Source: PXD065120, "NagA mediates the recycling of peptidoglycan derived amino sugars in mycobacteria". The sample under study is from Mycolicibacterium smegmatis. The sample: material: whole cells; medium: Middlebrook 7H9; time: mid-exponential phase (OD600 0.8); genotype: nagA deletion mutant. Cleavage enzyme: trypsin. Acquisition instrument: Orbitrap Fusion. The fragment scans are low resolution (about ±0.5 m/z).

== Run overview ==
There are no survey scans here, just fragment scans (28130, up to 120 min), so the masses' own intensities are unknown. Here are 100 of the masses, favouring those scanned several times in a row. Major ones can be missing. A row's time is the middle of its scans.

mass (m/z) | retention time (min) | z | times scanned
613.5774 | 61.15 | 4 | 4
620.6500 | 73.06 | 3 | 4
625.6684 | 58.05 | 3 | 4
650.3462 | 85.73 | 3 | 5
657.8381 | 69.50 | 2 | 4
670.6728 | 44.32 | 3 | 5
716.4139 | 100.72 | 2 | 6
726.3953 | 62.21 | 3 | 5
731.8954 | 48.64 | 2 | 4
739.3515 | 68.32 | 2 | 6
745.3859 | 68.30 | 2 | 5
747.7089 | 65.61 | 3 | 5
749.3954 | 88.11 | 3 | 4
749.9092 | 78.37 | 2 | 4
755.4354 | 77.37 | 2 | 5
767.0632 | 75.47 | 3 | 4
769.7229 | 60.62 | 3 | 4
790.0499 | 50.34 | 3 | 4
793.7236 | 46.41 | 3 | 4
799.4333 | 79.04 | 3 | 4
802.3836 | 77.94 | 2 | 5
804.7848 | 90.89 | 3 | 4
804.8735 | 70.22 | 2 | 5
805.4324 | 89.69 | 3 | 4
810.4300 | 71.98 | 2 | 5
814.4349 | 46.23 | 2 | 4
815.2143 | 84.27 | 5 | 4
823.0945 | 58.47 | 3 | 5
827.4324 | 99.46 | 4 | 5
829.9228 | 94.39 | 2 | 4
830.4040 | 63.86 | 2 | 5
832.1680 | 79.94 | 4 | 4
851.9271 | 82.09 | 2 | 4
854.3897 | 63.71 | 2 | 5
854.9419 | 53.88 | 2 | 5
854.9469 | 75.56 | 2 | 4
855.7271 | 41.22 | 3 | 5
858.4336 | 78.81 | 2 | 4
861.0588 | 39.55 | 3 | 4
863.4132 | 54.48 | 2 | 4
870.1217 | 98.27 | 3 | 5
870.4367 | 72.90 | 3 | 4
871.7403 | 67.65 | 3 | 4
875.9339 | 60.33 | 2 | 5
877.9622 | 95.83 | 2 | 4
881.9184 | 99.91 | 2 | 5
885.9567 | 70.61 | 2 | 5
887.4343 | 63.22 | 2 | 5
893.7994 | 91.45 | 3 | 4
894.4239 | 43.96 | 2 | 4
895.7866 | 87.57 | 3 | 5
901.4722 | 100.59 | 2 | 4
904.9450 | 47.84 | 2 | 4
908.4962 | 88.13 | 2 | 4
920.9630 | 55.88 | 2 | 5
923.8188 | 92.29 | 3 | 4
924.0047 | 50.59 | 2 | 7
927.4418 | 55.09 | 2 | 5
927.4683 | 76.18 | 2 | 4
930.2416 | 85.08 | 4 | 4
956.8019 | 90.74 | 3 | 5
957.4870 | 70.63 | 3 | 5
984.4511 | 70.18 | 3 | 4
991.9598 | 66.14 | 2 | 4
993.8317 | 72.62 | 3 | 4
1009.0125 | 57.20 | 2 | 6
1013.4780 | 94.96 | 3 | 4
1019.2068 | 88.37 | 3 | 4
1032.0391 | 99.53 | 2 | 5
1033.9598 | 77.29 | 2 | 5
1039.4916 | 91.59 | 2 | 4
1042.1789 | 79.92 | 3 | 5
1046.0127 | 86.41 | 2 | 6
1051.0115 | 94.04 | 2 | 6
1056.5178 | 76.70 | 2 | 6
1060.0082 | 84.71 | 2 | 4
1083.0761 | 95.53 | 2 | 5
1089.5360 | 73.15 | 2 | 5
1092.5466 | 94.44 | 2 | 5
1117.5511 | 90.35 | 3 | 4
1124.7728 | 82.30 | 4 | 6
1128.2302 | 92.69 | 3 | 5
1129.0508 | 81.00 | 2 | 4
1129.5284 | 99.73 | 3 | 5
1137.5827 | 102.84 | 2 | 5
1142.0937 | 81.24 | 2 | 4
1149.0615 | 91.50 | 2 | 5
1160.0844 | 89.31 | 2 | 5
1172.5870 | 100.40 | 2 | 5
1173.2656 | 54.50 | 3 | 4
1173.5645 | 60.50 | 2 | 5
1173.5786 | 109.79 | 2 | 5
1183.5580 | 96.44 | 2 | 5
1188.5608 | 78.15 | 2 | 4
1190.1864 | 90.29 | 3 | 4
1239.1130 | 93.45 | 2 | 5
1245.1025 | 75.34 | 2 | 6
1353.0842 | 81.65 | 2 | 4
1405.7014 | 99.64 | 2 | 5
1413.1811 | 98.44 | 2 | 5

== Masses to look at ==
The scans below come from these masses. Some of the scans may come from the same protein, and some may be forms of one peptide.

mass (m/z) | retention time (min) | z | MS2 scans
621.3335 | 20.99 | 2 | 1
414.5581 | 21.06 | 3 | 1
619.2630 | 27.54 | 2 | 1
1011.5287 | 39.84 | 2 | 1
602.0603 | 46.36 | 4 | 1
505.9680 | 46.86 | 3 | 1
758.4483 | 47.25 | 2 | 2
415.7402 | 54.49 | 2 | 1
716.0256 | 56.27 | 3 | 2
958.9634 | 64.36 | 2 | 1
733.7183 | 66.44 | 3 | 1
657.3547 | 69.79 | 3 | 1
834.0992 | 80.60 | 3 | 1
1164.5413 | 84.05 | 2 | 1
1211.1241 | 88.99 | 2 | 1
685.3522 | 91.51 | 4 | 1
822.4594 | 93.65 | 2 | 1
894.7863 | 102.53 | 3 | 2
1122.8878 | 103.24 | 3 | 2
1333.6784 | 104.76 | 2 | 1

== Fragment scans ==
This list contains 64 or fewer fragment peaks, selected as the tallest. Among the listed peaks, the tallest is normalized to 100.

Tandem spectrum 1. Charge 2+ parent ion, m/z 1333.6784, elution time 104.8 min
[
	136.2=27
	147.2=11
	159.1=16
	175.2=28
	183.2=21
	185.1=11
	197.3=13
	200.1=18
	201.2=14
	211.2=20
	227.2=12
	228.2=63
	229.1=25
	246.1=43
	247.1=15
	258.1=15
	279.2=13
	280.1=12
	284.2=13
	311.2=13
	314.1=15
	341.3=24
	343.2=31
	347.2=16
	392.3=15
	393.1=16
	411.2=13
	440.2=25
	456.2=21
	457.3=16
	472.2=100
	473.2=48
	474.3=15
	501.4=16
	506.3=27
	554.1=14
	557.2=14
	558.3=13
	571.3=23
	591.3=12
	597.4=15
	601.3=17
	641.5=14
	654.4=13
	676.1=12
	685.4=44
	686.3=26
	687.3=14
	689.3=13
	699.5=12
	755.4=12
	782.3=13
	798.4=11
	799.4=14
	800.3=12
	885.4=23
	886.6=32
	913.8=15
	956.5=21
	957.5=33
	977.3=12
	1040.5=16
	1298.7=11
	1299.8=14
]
Candidate sequences:
* INIDYYGSMTPITQLASINVPEAR [0.99]
Fragment ions: y(1) +R = 175.2; y(2) +A = 246.1; y(4) +PE = 472.2; y(5) +V = 571.3; y(6) +N = 685.4; y(7) +I = 798.4; y(8) +S = 885.4; y(9) +A = 956.5; y(12) +TQL = 1298.7; b(2) +IN = 228.2; b(3) +I = 341.3; b(4) +D = 456.2; b(6) +YY = 782.3; b(2)-NH3 = 211.2; b(5)-H2O = 601.3; b(9)-NH3 = 1040.5; a(2) = 200.1; a(5) = 591.3; Imm-Y = 136.2

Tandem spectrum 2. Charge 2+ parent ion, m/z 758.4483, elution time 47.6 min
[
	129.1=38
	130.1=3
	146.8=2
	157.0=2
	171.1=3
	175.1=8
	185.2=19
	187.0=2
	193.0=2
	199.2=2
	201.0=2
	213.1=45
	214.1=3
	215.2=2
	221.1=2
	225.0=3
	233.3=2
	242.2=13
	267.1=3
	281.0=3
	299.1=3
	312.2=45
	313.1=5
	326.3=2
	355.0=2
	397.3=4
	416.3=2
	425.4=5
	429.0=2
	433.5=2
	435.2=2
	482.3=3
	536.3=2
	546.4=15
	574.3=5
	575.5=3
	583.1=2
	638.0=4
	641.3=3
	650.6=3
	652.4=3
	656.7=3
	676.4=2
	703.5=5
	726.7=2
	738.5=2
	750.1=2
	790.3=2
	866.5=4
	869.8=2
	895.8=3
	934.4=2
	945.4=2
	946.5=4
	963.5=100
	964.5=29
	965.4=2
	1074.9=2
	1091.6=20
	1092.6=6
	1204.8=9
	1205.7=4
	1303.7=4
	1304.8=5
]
Candidate sequences:
* LVVIKPYEASQLR [0.99]
Fragment ions: y(1) +R = 175.1; y(3) +QL = 416.3; y(5) +AS = 574.3; y(6) +E = 703.5; y(7) +Y = 866.5; y(8) +P = 963.5; y(8)^2 = 482.3; y(9) +K = 1091.6; y(9)^2 = 546.4; y(10) +I = 1204.8; y(11) +V = 1303.7; y(11)^2 = 652.4; b(2) +LV = 213.1; b(3) +V = 312.2; b(4) +I = 425.4; b(6) +KP = 650.6; y(8)-H2O = 945.4; y(8)-NH3 = 946.5; a(2) = 185.2; a(4) = 397.3; y(8)+i = 964.5; y(9)+i = 1092.6; y(10)+i = 1205.7

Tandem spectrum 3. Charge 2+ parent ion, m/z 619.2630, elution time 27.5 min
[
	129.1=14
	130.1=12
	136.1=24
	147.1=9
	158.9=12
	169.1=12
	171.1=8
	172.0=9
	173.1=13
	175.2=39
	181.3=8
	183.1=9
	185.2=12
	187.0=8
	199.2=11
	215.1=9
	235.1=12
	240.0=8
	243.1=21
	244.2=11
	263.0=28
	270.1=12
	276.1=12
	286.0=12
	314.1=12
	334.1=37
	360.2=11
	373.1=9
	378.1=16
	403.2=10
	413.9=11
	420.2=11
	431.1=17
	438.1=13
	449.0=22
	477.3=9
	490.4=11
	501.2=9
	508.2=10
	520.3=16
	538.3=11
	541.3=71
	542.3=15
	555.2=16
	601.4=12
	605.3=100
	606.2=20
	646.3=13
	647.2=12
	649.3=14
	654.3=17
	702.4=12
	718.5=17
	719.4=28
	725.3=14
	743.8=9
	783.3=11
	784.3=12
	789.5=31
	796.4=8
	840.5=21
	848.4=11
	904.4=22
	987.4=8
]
Candidate sequences:
* ADM[Oxidation]DALPM[Oxidation]ADR [0.99]
Fragment ions: y(1) +R = 175.2; y(4) +M[Oxidation]AD = 508.2; y(5) +P = 605.3; y(6) +L = 718.5; y(7) +A = 789.5; y(8) +D = 904.4; b(2) +AD = 187.0; b(3) +M[Oxidation] = 334.1; b(4) +D = 449.0; b(5) +A = 520.3; b(2)-H2O = 169.1; b(4)-H2O = 431.1; y(5)+i = 606.2

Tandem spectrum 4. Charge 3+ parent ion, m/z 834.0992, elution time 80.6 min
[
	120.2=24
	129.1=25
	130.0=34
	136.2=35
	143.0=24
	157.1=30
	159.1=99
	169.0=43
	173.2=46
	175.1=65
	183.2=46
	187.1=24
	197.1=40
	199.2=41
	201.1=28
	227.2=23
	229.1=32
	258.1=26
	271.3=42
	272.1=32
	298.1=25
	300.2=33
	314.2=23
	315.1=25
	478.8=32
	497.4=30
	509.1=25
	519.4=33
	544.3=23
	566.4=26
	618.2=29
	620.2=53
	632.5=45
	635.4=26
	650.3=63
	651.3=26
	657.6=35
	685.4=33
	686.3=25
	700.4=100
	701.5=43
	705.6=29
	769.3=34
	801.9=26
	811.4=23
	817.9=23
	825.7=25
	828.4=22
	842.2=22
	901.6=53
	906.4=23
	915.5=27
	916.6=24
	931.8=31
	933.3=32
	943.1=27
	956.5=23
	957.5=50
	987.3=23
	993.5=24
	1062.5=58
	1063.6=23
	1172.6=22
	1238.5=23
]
Candidate sequences:
* VPVFSGHSLSINAEFSQPISVER [0.90]
Fragment ions: y(1) +R = 175.1; y(6) = 700.4; y(7) +Q = 828.4; y(8) +S = 915.5; y(9) +F = 1062.5; y(17)^2 = 957.5; b(2) +VP = 197.1; b(12) = 1238.5; b(12)^2 = 620.2; y(1)-H2O = 157.1; b(9)-H2O = 906.4; b(10)-H2O = 993.5; a(2) = 169.0; b(8) or y(7)-NH3 = 811.4; Imm-F = 120.2; y(6)+i = 701.5; y(9)+i = 1063.6

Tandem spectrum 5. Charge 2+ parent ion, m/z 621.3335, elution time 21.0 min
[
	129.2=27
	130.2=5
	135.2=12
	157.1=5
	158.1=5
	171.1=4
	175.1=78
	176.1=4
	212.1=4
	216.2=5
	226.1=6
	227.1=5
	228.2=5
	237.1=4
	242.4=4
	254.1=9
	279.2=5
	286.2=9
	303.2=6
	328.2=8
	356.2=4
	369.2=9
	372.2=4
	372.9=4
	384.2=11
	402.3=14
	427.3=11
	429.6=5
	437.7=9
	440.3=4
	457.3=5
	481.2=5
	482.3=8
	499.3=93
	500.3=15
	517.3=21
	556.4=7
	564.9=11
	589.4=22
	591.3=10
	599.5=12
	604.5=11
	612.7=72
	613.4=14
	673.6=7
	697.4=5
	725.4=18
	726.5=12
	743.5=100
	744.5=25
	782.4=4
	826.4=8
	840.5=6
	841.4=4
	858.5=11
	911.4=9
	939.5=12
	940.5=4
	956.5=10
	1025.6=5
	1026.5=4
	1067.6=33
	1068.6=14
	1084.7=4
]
Candidate sequences:
* [Acetyl]-ANRDPETIKR [0.99]
Fragment ions: y(1) +R = 175.1; y(2) +K = 303.2; y(4) +TI = 517.3; y(6) +PE = 743.5; y(6)^2 = 372.2; y(7) +D = 858.5; y(9)^2 +NR = 564.9; b(2) +[Acetyl]-AN = 228.2; b(3) +R = 384.2; b(4) +D = 499.3; b(6) +PE = 725.4; b(7) +T = 826.4; b(8) +I = 939.5; b(9) +K = 1067.6; y(1)-H2O = 157.1; y(1)-NH3 = 158.1; y(2)-NH3 = 286.2; y(7)-H2O = 840.5; b(4)-H2O = 481.2; b(4)-NH3 = 482.3; a(3) = 356.2; a(6) = 697.4; a(8) = 911.4; parent-H2O^2 = 612.7; b(4)+i = 500.3; y(6)+i = 744.5; b(8)+i = 940.5; b(9)+i = 1068.6

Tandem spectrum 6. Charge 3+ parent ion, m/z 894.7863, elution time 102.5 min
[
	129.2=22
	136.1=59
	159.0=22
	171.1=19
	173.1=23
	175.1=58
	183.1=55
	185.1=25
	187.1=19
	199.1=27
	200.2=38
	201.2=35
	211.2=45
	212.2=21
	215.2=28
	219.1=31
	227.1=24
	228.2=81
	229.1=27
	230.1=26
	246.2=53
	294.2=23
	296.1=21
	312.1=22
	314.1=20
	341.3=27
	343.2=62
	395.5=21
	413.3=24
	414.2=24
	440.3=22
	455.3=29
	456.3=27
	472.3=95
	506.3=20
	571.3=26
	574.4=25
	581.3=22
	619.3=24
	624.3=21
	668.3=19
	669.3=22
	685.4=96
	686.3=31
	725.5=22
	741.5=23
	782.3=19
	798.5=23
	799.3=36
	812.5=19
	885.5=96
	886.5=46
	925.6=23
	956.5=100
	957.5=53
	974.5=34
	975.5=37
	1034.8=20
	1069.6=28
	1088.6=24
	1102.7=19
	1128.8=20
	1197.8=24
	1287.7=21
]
Compared with scan 1, this peptide measures about 15.99 Da heavier. Shared peaks include that scan's y(1), y(2), y(4), y(5), y(6), y(7), y(8) and y(9).
Candidate sequences:
* INIDYYGSM[Oxidation]TPITQLASINVPEAR [0.99]
Fragment ions: y(1) +R = 175.1; y(2) +A = 246.2; y(4) +PE = 472.3; y(5) +V = 571.3; y(6) +N = 685.4; y(6)^2 = 343.2; y(7) +I = 798.5; y(8) +S = 885.5; y(9) +A = 956.5; y(10) +L = 1069.6; y(11) +Q = 1197.8; b(3) +INI = 341.3; b(5) +DY = 619.3; b(6) +Y = 782.3; y(4)-NH3 = 455.3; y(6)-NH3 = 668.3; b(2)-NH3 = 211.2; a(2) = 200.2; b(2) or y(2)-H2O = 228.2; Imm-Y = 136.1; y(6)+i = 686.3; y(8)+i = 886.5; y(9)+i = 957.5

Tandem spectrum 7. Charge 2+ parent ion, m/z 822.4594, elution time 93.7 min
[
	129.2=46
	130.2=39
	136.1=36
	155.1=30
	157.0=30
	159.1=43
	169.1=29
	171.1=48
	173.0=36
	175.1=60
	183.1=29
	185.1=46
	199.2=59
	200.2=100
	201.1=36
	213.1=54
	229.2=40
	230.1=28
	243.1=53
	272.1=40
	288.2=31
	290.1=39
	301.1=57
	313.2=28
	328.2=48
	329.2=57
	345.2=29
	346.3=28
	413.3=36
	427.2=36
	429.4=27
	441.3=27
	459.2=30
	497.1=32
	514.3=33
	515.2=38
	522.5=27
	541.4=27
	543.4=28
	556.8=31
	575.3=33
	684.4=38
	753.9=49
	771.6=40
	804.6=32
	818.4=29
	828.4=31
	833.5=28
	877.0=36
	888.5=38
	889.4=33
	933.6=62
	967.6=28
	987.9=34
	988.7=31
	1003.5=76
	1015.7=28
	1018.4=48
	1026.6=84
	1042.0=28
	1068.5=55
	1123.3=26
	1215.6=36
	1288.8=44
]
Candidate sequences:
* NQLGYTVALGIPELR [0.90]
Fragment ions: y(1) +R = 175.1; y(2) +L = 288.2; y(4) +PE = 514.3; y(6) +GI = 684.4; y(9) +VAL = 967.6; y(10) +T = 1068.5; y(12) +GY = 1288.8; b(2) +NQ = 243.1; b(4) +LG = 413.3; y(1)-H2O = 157.0; a(3) = 328.2; Imm-Y = 136.1

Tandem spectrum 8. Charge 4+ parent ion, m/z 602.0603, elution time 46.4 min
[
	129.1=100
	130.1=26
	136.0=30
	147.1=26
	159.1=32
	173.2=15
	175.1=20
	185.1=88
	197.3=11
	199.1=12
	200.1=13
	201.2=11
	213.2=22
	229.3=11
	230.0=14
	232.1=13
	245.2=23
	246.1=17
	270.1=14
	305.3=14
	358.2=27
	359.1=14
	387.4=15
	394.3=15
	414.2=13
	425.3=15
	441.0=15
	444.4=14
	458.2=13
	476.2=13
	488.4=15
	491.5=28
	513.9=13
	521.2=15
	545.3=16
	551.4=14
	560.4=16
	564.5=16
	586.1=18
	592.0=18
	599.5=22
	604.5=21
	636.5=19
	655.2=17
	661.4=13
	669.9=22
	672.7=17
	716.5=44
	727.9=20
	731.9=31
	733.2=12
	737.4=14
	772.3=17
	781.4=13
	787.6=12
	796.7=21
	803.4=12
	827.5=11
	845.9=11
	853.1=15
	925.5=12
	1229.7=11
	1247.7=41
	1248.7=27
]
Candidate sequences:
* AEKDLDKSTHTYTAQIDELVK [0.99]
Fragment ions: y(1) +K = 147.1; y(4) +ELV = 488.4; y(6) +ID = 716.5; y(14)^2 = 803.4; y(16)^2 +DK = 925.5; b(14)^2 = 781.4; y(1)-H2O = 129.1; y(7)-NH3 = 827.5; b(6)-NH3 = 655.2; a(2) = 173.2; b(8)^2 or b(4) = 444.4; Imm-Y = 136.0

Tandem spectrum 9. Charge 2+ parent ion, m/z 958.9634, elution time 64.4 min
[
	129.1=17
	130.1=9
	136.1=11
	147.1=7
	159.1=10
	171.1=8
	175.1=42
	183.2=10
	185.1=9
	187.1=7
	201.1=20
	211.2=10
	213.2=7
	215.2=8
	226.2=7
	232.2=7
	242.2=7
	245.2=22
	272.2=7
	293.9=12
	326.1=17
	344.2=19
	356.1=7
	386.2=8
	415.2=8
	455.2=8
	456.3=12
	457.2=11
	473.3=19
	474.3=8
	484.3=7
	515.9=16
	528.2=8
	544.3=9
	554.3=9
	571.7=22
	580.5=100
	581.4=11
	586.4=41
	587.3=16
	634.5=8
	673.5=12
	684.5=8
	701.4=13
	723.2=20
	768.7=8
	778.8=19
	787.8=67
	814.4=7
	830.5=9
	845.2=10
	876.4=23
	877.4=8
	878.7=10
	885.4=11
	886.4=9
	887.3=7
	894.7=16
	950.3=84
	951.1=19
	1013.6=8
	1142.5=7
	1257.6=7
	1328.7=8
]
Candidate sequences:
* EVDEVADESLEDLAARR [0.99]
Fragment ions: y(1) +R = 175.1; y(5) = 586.4; y(6) +D = 701.4; y(7) +E = 830.5; y(9)^2 +SL = 515.9; y(10)^2 +E = 580.5; y(12)^2 +AD = 673.5; y(13)^2 +V = 723.2; y(14)^2 +E = 787.8; y(16)^2 +VD = 894.7; b(3) +EVD = 344.2; b(8) = 887.3; y(4)-NH3 = 456.3; y(6)-NH3 = 684.5; y(9)-NH3 = 1013.6; y(10)-NH3 = 1142.5; y(11)-NH3 = 1257.6; y(12)-NH3 = 1328.7; b(2)-H2O = 211.2; b(3)-H2O = 326.1; b(4)-H2O = 455.2; b(5)-H2O = 554.3; a(2) = 201.1; a(5) = 544.3; y(4) or b(4) = 473.3; parent-H2O^2 = 950.3; y(5)+i = 587.3

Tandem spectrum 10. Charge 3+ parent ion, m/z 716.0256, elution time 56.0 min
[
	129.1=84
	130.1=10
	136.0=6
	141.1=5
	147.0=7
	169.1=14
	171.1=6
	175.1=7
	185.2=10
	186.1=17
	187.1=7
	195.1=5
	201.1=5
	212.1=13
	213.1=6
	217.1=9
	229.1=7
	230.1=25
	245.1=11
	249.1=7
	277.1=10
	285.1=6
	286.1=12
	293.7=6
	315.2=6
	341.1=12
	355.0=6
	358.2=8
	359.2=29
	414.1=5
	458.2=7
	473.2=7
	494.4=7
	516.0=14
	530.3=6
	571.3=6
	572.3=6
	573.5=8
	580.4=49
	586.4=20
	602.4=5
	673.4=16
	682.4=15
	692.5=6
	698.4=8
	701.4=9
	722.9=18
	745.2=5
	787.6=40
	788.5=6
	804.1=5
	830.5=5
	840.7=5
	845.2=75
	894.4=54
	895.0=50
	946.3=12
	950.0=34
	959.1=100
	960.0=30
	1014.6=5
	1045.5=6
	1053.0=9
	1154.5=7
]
Relative to scan 9, the neutral mass is about 229.14 Da heavier. The peaks in common include that scan's y(6), y(7), y(9)^2, y(10)^2, y(12)^2, y(13)^2, y(14)^2 and y(16)^2. Shifted by that mass: scan 9's b(3) to 573.5 (b(5) here).
Candidate sequences:
* TKEVDEVADESLEDLAARR [0.99]
Fragment ions: y(1) +R = 175.1; y(4) +AAR = 473.2; y(5) +L = 586.4; y(5)^2 = 293.7; y(6) +D = 701.4; y(7) +E = 830.5; y(9)^2 +SL = 516.0; y(10)^2 +E = 580.4; y(12)^2 +AD = 673.4; y(13)^2 +V = 722.9; y(14)^2 +E = 787.6; y(15)^2 +D = 845.2; y(16)^2 +V = 894.4; y(17)^2 +E = 959.1; y(18)^3 +K = 682.4; b(2) +TK = 230.1; b(3) +E = 359.2; b(4) +V = 458.2; b(5) +D = 573.5; b(9)^2 = 494.4; b(11)^2 +ES = 602.4; y(10)-H2O^2 = 571.3; y(17)-H2O^2 = 950.0; b(2)-H2O = 212.1; b(3)-H2O = 341.1

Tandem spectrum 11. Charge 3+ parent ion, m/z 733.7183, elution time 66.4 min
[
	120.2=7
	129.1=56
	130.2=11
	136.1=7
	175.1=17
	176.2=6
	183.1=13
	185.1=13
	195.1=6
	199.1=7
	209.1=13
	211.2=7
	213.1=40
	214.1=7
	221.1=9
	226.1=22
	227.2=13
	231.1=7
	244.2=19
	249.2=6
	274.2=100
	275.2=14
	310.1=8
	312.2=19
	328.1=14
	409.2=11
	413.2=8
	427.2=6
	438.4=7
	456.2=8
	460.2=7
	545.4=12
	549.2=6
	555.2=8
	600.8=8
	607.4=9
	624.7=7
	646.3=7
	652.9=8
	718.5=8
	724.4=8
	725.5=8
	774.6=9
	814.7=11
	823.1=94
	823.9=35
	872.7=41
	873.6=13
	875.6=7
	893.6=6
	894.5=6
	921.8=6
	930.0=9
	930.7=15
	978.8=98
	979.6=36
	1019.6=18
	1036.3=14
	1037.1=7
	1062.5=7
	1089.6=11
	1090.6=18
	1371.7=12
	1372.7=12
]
Candidate sequences:
* KDPDVPLVVSEVNFDRDVR [0.99]
Fragment ions: y(1) +R = 175.1; y(2) +V = 274.2; y(3)^2 +D = 195.1; y(4) +R = 545.4; y(10)^3 = 413.2; y(13)^2 +LVV = 774.6; y(14)^2 +P = 823.1; y(14)^3 = 549.2; y(15)^2 +V = 872.7; y(16)^2 +D = 930.0; y(17)^2 +P = 978.8; y(17)^3 = 652.9; y(18)^2 +D = 1036.3; b(2) +KD = 244.2; b(4) +PD = 456.2; b(5) +V = 555.2; b(2)-H2O = 226.1; b(4)-H2O = 438.4; Imm-F = 120.2

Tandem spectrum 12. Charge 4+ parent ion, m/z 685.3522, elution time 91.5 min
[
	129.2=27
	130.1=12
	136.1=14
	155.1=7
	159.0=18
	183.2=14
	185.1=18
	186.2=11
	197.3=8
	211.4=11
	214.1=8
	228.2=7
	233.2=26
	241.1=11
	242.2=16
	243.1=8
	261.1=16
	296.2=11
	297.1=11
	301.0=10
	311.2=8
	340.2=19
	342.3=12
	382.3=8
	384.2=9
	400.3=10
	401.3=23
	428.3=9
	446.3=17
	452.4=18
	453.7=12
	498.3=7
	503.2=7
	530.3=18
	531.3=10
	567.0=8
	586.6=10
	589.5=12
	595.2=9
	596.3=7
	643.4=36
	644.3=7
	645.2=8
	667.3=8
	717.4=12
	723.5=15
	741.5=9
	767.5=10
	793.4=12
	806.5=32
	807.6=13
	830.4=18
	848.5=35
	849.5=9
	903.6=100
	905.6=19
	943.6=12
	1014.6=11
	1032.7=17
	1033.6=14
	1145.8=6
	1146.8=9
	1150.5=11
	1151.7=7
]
Candidate sequences:
* VIWVPGNHELWTTNKDPMQIFGR [0.90]
Fragment ions: y(7) = 848.5; b(4) = 498.3; b(8) = 903.6; b(8)^2 = 452.4; b(9) +E = 1032.7; b(10) +L = 1145.8; b(13)^2 +WTT = 767.5; y(2)-H2O = 214.1; y(7)-H2O = 830.4; b(9)-H2O = 1014.6; Imm-W = 159.0; y(7)+i = 849.5; b(9)+i = 1033.6

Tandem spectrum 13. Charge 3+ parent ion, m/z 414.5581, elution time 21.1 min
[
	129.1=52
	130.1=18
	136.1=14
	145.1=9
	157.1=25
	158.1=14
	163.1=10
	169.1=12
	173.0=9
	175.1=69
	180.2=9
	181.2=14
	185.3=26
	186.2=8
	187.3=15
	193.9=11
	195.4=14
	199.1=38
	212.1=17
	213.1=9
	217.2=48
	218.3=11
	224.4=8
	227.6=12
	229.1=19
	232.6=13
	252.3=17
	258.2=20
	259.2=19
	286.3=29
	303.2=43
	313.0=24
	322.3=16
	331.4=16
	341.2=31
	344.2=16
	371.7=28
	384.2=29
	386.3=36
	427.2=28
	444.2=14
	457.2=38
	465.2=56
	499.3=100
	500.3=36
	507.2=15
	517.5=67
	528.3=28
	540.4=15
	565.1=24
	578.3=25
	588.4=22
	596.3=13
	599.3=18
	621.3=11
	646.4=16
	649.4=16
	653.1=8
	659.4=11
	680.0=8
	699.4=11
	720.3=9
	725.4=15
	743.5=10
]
Same neutral mass as scan 5, in a different charge state and at about the same time. Shared peaks include that scan's b(3), b(4), y(1), y(2), y(4), y(6) and y(9)^2.
Candidate sequences:
* [Acetyl]-ANRDPETIKR [0.99]
Fragment ions: y(1) +R = 175.1; y(2) +K = 303.2; y(4) +TI = 517.5; y(5) +E = 646.4; y(6) +P = 743.5; y(9)^2 +NRD = 565.1; b(3) +[Acetyl]-ANR = 384.2; b(4) +D = 499.3; b(5) +P = 596.3; y(1)-H2O = 157.1; b(5)-H2O = 578.3; b(6) or y(6)-H2O = 725.4; b(4)+i = 500.3

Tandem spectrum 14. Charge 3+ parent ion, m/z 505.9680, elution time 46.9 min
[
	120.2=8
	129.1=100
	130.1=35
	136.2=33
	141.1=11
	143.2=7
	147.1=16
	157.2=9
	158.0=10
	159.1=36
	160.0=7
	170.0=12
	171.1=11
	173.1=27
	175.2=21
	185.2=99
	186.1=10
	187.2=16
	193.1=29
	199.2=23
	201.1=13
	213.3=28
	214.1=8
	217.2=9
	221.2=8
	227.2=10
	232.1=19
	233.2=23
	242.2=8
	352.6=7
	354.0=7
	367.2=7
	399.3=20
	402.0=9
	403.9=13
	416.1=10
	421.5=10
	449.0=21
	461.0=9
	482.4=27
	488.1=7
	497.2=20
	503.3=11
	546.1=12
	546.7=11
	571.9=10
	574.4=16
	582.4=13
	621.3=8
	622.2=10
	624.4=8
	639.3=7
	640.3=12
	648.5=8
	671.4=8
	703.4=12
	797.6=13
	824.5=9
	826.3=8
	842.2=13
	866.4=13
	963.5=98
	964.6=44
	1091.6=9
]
Same neutral mass as scan 2, in a different charge state. Shared peaks include scan 2's y(1), y(5), y(6), y(7), y(8), y(8)^2, y(9) and y(9)^2.
Candidate sequences:
* LVVIKPYEASQLR [0.99]
Fragment ions: y(1) +R = 175.2; y(4) +SQL = 503.3; y(5) +A = 574.4; y(6) +E = 703.4; y(6)^2 = 352.6; y(7) +Y = 866.4; y(8) +P = 963.5; y(8)^2 = 482.4; y(9) +K = 1091.6; y(9)^2 = 546.7; b(2) +LV = 213.3; b(12)^2 = 671.4; a(2) = 185.2; Imm-Y = 136.2; y(8)+i = 964.6

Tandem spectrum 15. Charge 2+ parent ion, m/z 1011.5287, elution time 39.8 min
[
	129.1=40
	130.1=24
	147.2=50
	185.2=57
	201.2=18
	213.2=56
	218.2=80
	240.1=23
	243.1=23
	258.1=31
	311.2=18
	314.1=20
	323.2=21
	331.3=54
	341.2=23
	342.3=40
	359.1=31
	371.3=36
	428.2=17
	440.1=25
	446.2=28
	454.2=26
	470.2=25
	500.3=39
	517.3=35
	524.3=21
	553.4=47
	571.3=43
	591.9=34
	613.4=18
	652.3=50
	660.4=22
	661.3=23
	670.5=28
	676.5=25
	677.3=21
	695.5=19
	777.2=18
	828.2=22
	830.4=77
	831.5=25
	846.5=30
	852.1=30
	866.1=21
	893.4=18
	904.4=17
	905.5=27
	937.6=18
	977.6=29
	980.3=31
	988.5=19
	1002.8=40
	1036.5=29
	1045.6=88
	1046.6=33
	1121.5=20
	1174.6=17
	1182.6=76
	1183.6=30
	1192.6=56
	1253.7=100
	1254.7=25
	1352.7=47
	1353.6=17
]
Candidate sequences:
* VLEQTVVAHGGTPSEADIAK [0.99]
Fragment ions: y(1) +K = 147.2; y(2) +A = 218.2; y(3) +I = 331.3; y(4) +D = 446.2; y(5) +A = 517.3; y(8) +PSE = 830.4; y(10) +GT = 988.5; y(11) +G = 1045.6; y(12) +H = 1182.6; y(12)^2 = 591.9; y(13) +A = 1253.7; y(14) +V = 1352.7; y(16)^2 +TV = 777.2; y(18)^2 +EQ = 905.5; b(2) +VL = 213.2; b(3) +E = 342.3; b(4) +Q = 470.2; b(5) +T = 571.3; b(6) +V = 670.5; b(9) +VAH = 977.6; b(12) +GGT = 1192.6; b(17)^2 = 846.5; y(1)-H2O = 129.1; y(2)-NH3 = 201.2; y(4)-H2O = 428.2; b(5)-H2O = 553.4; b(6)-H2O = 652.3; b(12)-H2O = 1174.6; a(2) = 185.2; parent-H2O^2 = 1002.8; y(8)+i = 831.5; y(11)+i = 1046.6; y(12)+i = 1183.6; y(13)+i = 1254.7; y(14)+i = 1353.6

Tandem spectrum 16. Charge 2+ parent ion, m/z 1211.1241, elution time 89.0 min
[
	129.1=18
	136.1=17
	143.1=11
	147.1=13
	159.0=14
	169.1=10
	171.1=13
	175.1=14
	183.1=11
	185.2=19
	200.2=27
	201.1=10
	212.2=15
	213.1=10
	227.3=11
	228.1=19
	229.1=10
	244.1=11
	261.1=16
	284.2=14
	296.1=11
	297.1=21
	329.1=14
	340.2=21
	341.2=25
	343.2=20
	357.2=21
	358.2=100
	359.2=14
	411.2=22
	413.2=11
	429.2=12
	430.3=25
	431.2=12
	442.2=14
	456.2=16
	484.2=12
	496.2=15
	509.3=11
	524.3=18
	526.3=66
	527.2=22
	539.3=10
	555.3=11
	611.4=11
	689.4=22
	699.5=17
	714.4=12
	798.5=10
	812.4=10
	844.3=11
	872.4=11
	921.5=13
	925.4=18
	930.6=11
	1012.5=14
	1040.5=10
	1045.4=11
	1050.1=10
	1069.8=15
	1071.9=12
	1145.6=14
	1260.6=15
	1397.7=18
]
Candidate sequences:
* AVIDGVEQLVHDGSALQYPAPNK [0.99]
Fragment ions: y(1) +K = 147.1; y(2) +N = 261.1; y(3) +P = 358.2; y(4) +A = 429.2; y(5) +P = 526.3; y(6) +Y = 689.4; y(8) +LQ = 930.6; y(11) +GSA = 1145.6; y(12) +D = 1260.6; y(13) +H = 1397.7; y(13)^2 = 699.5; y(20)^2 = 1069.8; b(2) +AV = 171.1; b(3) +I = 284.2; b(5) +DG = 456.2; b(6) +V = 555.3; b(8) +EQ = 812.4; b(9) +L = 925.4; y(1)-H2O = 129.1; y(2)-NH3 = 244.1; y(3)-H2O = 340.2; y(3)-NH3 = 341.2; y(4)-H2O = 411.2; a(2) = 143.1; Imm-Y = 136.1; y(3)+i = 359.2; y(5)+i = 527.2

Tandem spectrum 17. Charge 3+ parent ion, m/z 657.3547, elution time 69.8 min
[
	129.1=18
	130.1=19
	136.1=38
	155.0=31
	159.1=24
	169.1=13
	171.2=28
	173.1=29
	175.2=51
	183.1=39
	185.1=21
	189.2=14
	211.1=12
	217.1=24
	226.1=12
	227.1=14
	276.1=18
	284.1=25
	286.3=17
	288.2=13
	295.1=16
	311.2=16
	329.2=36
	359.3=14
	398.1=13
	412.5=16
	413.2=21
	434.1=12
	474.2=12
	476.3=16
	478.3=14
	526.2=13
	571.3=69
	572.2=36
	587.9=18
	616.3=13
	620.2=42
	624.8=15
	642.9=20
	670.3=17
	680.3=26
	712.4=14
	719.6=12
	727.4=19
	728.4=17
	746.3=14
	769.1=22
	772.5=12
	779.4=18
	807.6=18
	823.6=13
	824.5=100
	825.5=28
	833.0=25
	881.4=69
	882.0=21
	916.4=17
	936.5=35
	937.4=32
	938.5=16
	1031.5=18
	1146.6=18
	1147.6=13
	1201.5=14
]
Candidate sequences:
* AAYAEHPPVPLPGVPDAIR [0.99]
Fragment ions: y(1) +R = 175.2; y(2) +I = 288.2; y(3) +A = 359.3; y(4) +D = 474.2; y(5) +P = 571.3; y(5)^2 = 286.3; y(6) +V = 670.3; y(7) +G = 727.4; y(8) +P = 824.5; b(9) = 936.5; b(11) +PL = 1146.6; a(7) = 712.4; y(16)^2 or b(17)-H2O^2 = 833.0; Imm-Y = 136.1; y(8)+i = 825.5; b(11)+i = 1147.6

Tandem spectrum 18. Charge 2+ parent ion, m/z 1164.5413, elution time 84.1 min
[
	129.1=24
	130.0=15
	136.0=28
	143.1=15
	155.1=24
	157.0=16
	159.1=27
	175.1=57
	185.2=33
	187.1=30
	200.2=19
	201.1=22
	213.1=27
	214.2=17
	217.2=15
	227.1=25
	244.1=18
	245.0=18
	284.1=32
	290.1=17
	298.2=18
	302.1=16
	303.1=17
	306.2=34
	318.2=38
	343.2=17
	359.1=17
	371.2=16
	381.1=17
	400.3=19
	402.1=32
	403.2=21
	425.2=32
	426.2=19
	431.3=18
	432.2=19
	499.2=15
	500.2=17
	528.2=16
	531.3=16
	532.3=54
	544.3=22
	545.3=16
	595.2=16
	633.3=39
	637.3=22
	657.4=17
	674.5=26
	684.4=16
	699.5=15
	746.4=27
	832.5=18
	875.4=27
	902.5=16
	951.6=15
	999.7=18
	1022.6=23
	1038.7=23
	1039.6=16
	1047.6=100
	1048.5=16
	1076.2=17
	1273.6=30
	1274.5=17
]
Candidate sequences:
* YAPGYLNEFGGHFEITPEMR [0.99]
Fragment ions: y(1) +R = 175.1; y(2) +M = 306.2; y(4) +PE = 532.3; y(5) +T = 633.3; y(6) +I = 746.4; y(7) +E = 875.4; y(8) +F = 1022.6; y(11) +GGH = 1273.6; y(14)^2 +NEF = 832.5; y(18)^2 = 1047.6; y(1)-H2O = 157.0; b(2)-H2O = 217.2; b(4)-H2O = 371.2; y(11)^2 or a(6) = 637.3; y(11)+i = 1274.5

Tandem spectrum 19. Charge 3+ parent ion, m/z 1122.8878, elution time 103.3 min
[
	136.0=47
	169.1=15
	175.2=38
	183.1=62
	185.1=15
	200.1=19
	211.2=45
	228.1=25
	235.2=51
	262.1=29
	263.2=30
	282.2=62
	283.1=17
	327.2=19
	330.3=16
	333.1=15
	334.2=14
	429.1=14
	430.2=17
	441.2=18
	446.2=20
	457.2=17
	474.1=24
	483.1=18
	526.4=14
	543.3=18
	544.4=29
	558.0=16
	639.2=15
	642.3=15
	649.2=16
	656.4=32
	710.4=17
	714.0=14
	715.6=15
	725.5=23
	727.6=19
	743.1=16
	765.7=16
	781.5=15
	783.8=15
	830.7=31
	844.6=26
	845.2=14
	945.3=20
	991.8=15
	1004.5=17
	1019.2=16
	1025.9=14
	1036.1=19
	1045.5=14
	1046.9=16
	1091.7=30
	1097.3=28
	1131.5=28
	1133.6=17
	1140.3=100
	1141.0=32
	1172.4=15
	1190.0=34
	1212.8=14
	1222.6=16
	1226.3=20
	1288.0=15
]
Candidate sequences:
* YVAPIAFNIVPLAGNYVDDGSGETDEDQKLR [0.90]
Fragment ions: y(1) +R = 175.2; y(5)^2 = 330.3; y(8) +TDE = 1004.5; y(9) +E = 1133.6; y(13)^2 = 725.5; y(20)^2 = 1091.7; y(21)^2 +P = 1140.3; y(22)^2 +V = 1190.0; b(2) +YV = 263.2; b(20)^2 = 1045.5; a(2) = 235.2; b(5)-H2O or y(4)-H2O = 526.4; y(4) or b(5) = 544.4; Imm-Y = 136.0

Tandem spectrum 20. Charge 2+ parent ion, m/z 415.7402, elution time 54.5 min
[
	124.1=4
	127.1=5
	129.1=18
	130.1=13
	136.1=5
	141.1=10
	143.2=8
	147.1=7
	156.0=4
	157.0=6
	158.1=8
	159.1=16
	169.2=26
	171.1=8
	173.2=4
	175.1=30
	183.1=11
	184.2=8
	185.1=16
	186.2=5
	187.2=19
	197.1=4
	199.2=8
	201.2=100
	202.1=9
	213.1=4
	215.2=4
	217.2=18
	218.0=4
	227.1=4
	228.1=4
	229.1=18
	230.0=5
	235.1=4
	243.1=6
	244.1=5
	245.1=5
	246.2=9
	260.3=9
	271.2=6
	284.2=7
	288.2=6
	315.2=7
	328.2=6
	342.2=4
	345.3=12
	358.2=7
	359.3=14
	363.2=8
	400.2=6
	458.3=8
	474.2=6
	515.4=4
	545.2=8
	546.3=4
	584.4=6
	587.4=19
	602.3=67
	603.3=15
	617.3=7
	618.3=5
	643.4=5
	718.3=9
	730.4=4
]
Candidate sequences:
* DLSAVGIR [0.45]
* DLGSLGIR [0.40]
* something else [0.15]
More than one sequence is compatible with the scan.
Fragment ions, assuming the first: y(1) +R = 175.1; y(3) +GI = 345.3; y(6) +SAV = 602.3; b(2) +DL = 229.1; y(1)-NH3 = 158.1; y(2)-NH3 = 271.2; y(3)-NH3 = 328.2; y(6)-H2O = 584.4; a(2) = 201.2; a(5) = 458.3; y(6)+i = 603.3

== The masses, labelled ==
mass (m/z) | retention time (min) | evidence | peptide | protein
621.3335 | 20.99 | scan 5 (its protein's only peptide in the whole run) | [Acetyl]-ANRDPETIKR | DUF3618 domain-containing protein (I7GCU5) (rests on one peptide)
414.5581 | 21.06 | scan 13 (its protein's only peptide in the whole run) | [Acetyl]-ANRDPETIKR | DUF3618 domain-containing protein (I7GCU5) (rests on one peptide)
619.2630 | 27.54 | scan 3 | ADM[Oxidation]DALPM[Oxidation]ADR | Amidohydrolase (A0QT41)
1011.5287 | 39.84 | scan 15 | VLEQTVVAHGGTPSEADIAK | Phosphonoacetaldehyde hydrolase (A0R0I8)
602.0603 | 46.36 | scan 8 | AEKDLDKSTHTYTAQIDELVK | frr
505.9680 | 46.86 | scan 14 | LVVIKPYEASQLR | frr
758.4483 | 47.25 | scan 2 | LVVIKPYEASQLR | frr
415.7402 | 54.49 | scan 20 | DLSAVGIR (only a guess) | Short-chain dehydrogenase/reductase SDR (I7F4Z3), if the peptide is right
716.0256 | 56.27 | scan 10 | TKEVDEVADESLEDLAARR | dUTPase (I7G7C4)
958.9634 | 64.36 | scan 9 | EVDEVADESLEDLAARR | dUTPase (I7G7C4)
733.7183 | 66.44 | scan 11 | KDPDVPLVVSEVNFDRDVR | asd
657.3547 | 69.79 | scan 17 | AAYAEHPPVPLPGVPDAIR | Phosphonoacetaldehyde hydrolase (A0R0I8)
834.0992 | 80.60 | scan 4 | VPVFSGHSLSINAEFSQPISVER | asd
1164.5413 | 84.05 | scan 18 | YAPGYLNEFGGHFEITPEMR | Metallophosphoesterase (I7G0F5)
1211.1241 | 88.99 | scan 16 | AVIDGVEQLVHDGSALQYPAPNK | asd
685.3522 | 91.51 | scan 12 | VIWVPGNHELWTTNKDPMQIFGR | Metallophosphoesterase (I7G0F5)
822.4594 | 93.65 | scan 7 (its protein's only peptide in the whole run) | NQLGYTVALGIPELR | Aminotransferase (A0R503) (rests on one peptide)
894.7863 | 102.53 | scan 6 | INIDYYGSM[Oxidation]TPITQLASINVPEAR | frr
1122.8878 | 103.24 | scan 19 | YVAPIAFNIVPLAGNYVDDGSGETDEDQKLR | asd
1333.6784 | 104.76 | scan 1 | INIDYYGSMTPITQLASINVPEAR | frr

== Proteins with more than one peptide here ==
- Scans 1, 2, 6, 8 and 14: 3 peptides of Ribosome-recycling factor (frr, A0QVE0). These scans cover residues 40-76 and 156-176 of its 185 residues.
- Scans 4, 11, 16 and 19: 4 peptides of Aspartate-semialdehyde dehydrogenase (asd, A0R5N7). These scans cover residues 99-117, 177-230 and 251-273 of its 346 residues.
- Scans 9 and 10: 2 peptides of dUTPase (MSMEI_5183, I7G7C4). These scans cover residues 12-30 of its 99 residues.
- Scans 12 and 18: 2 peptides of Metallophosphoesterase (MSMEI_2584, I7G0F5). These scans cover residues 70-92 and 286-305 of its 321 residues.
- Scans 15 and 17: 2 peptides of Phosphonoacetaldehyde hydrolase (MSMEG_4401, A0R0I8). These scans cover residues 37-56 and 91-109 of its 241 residues.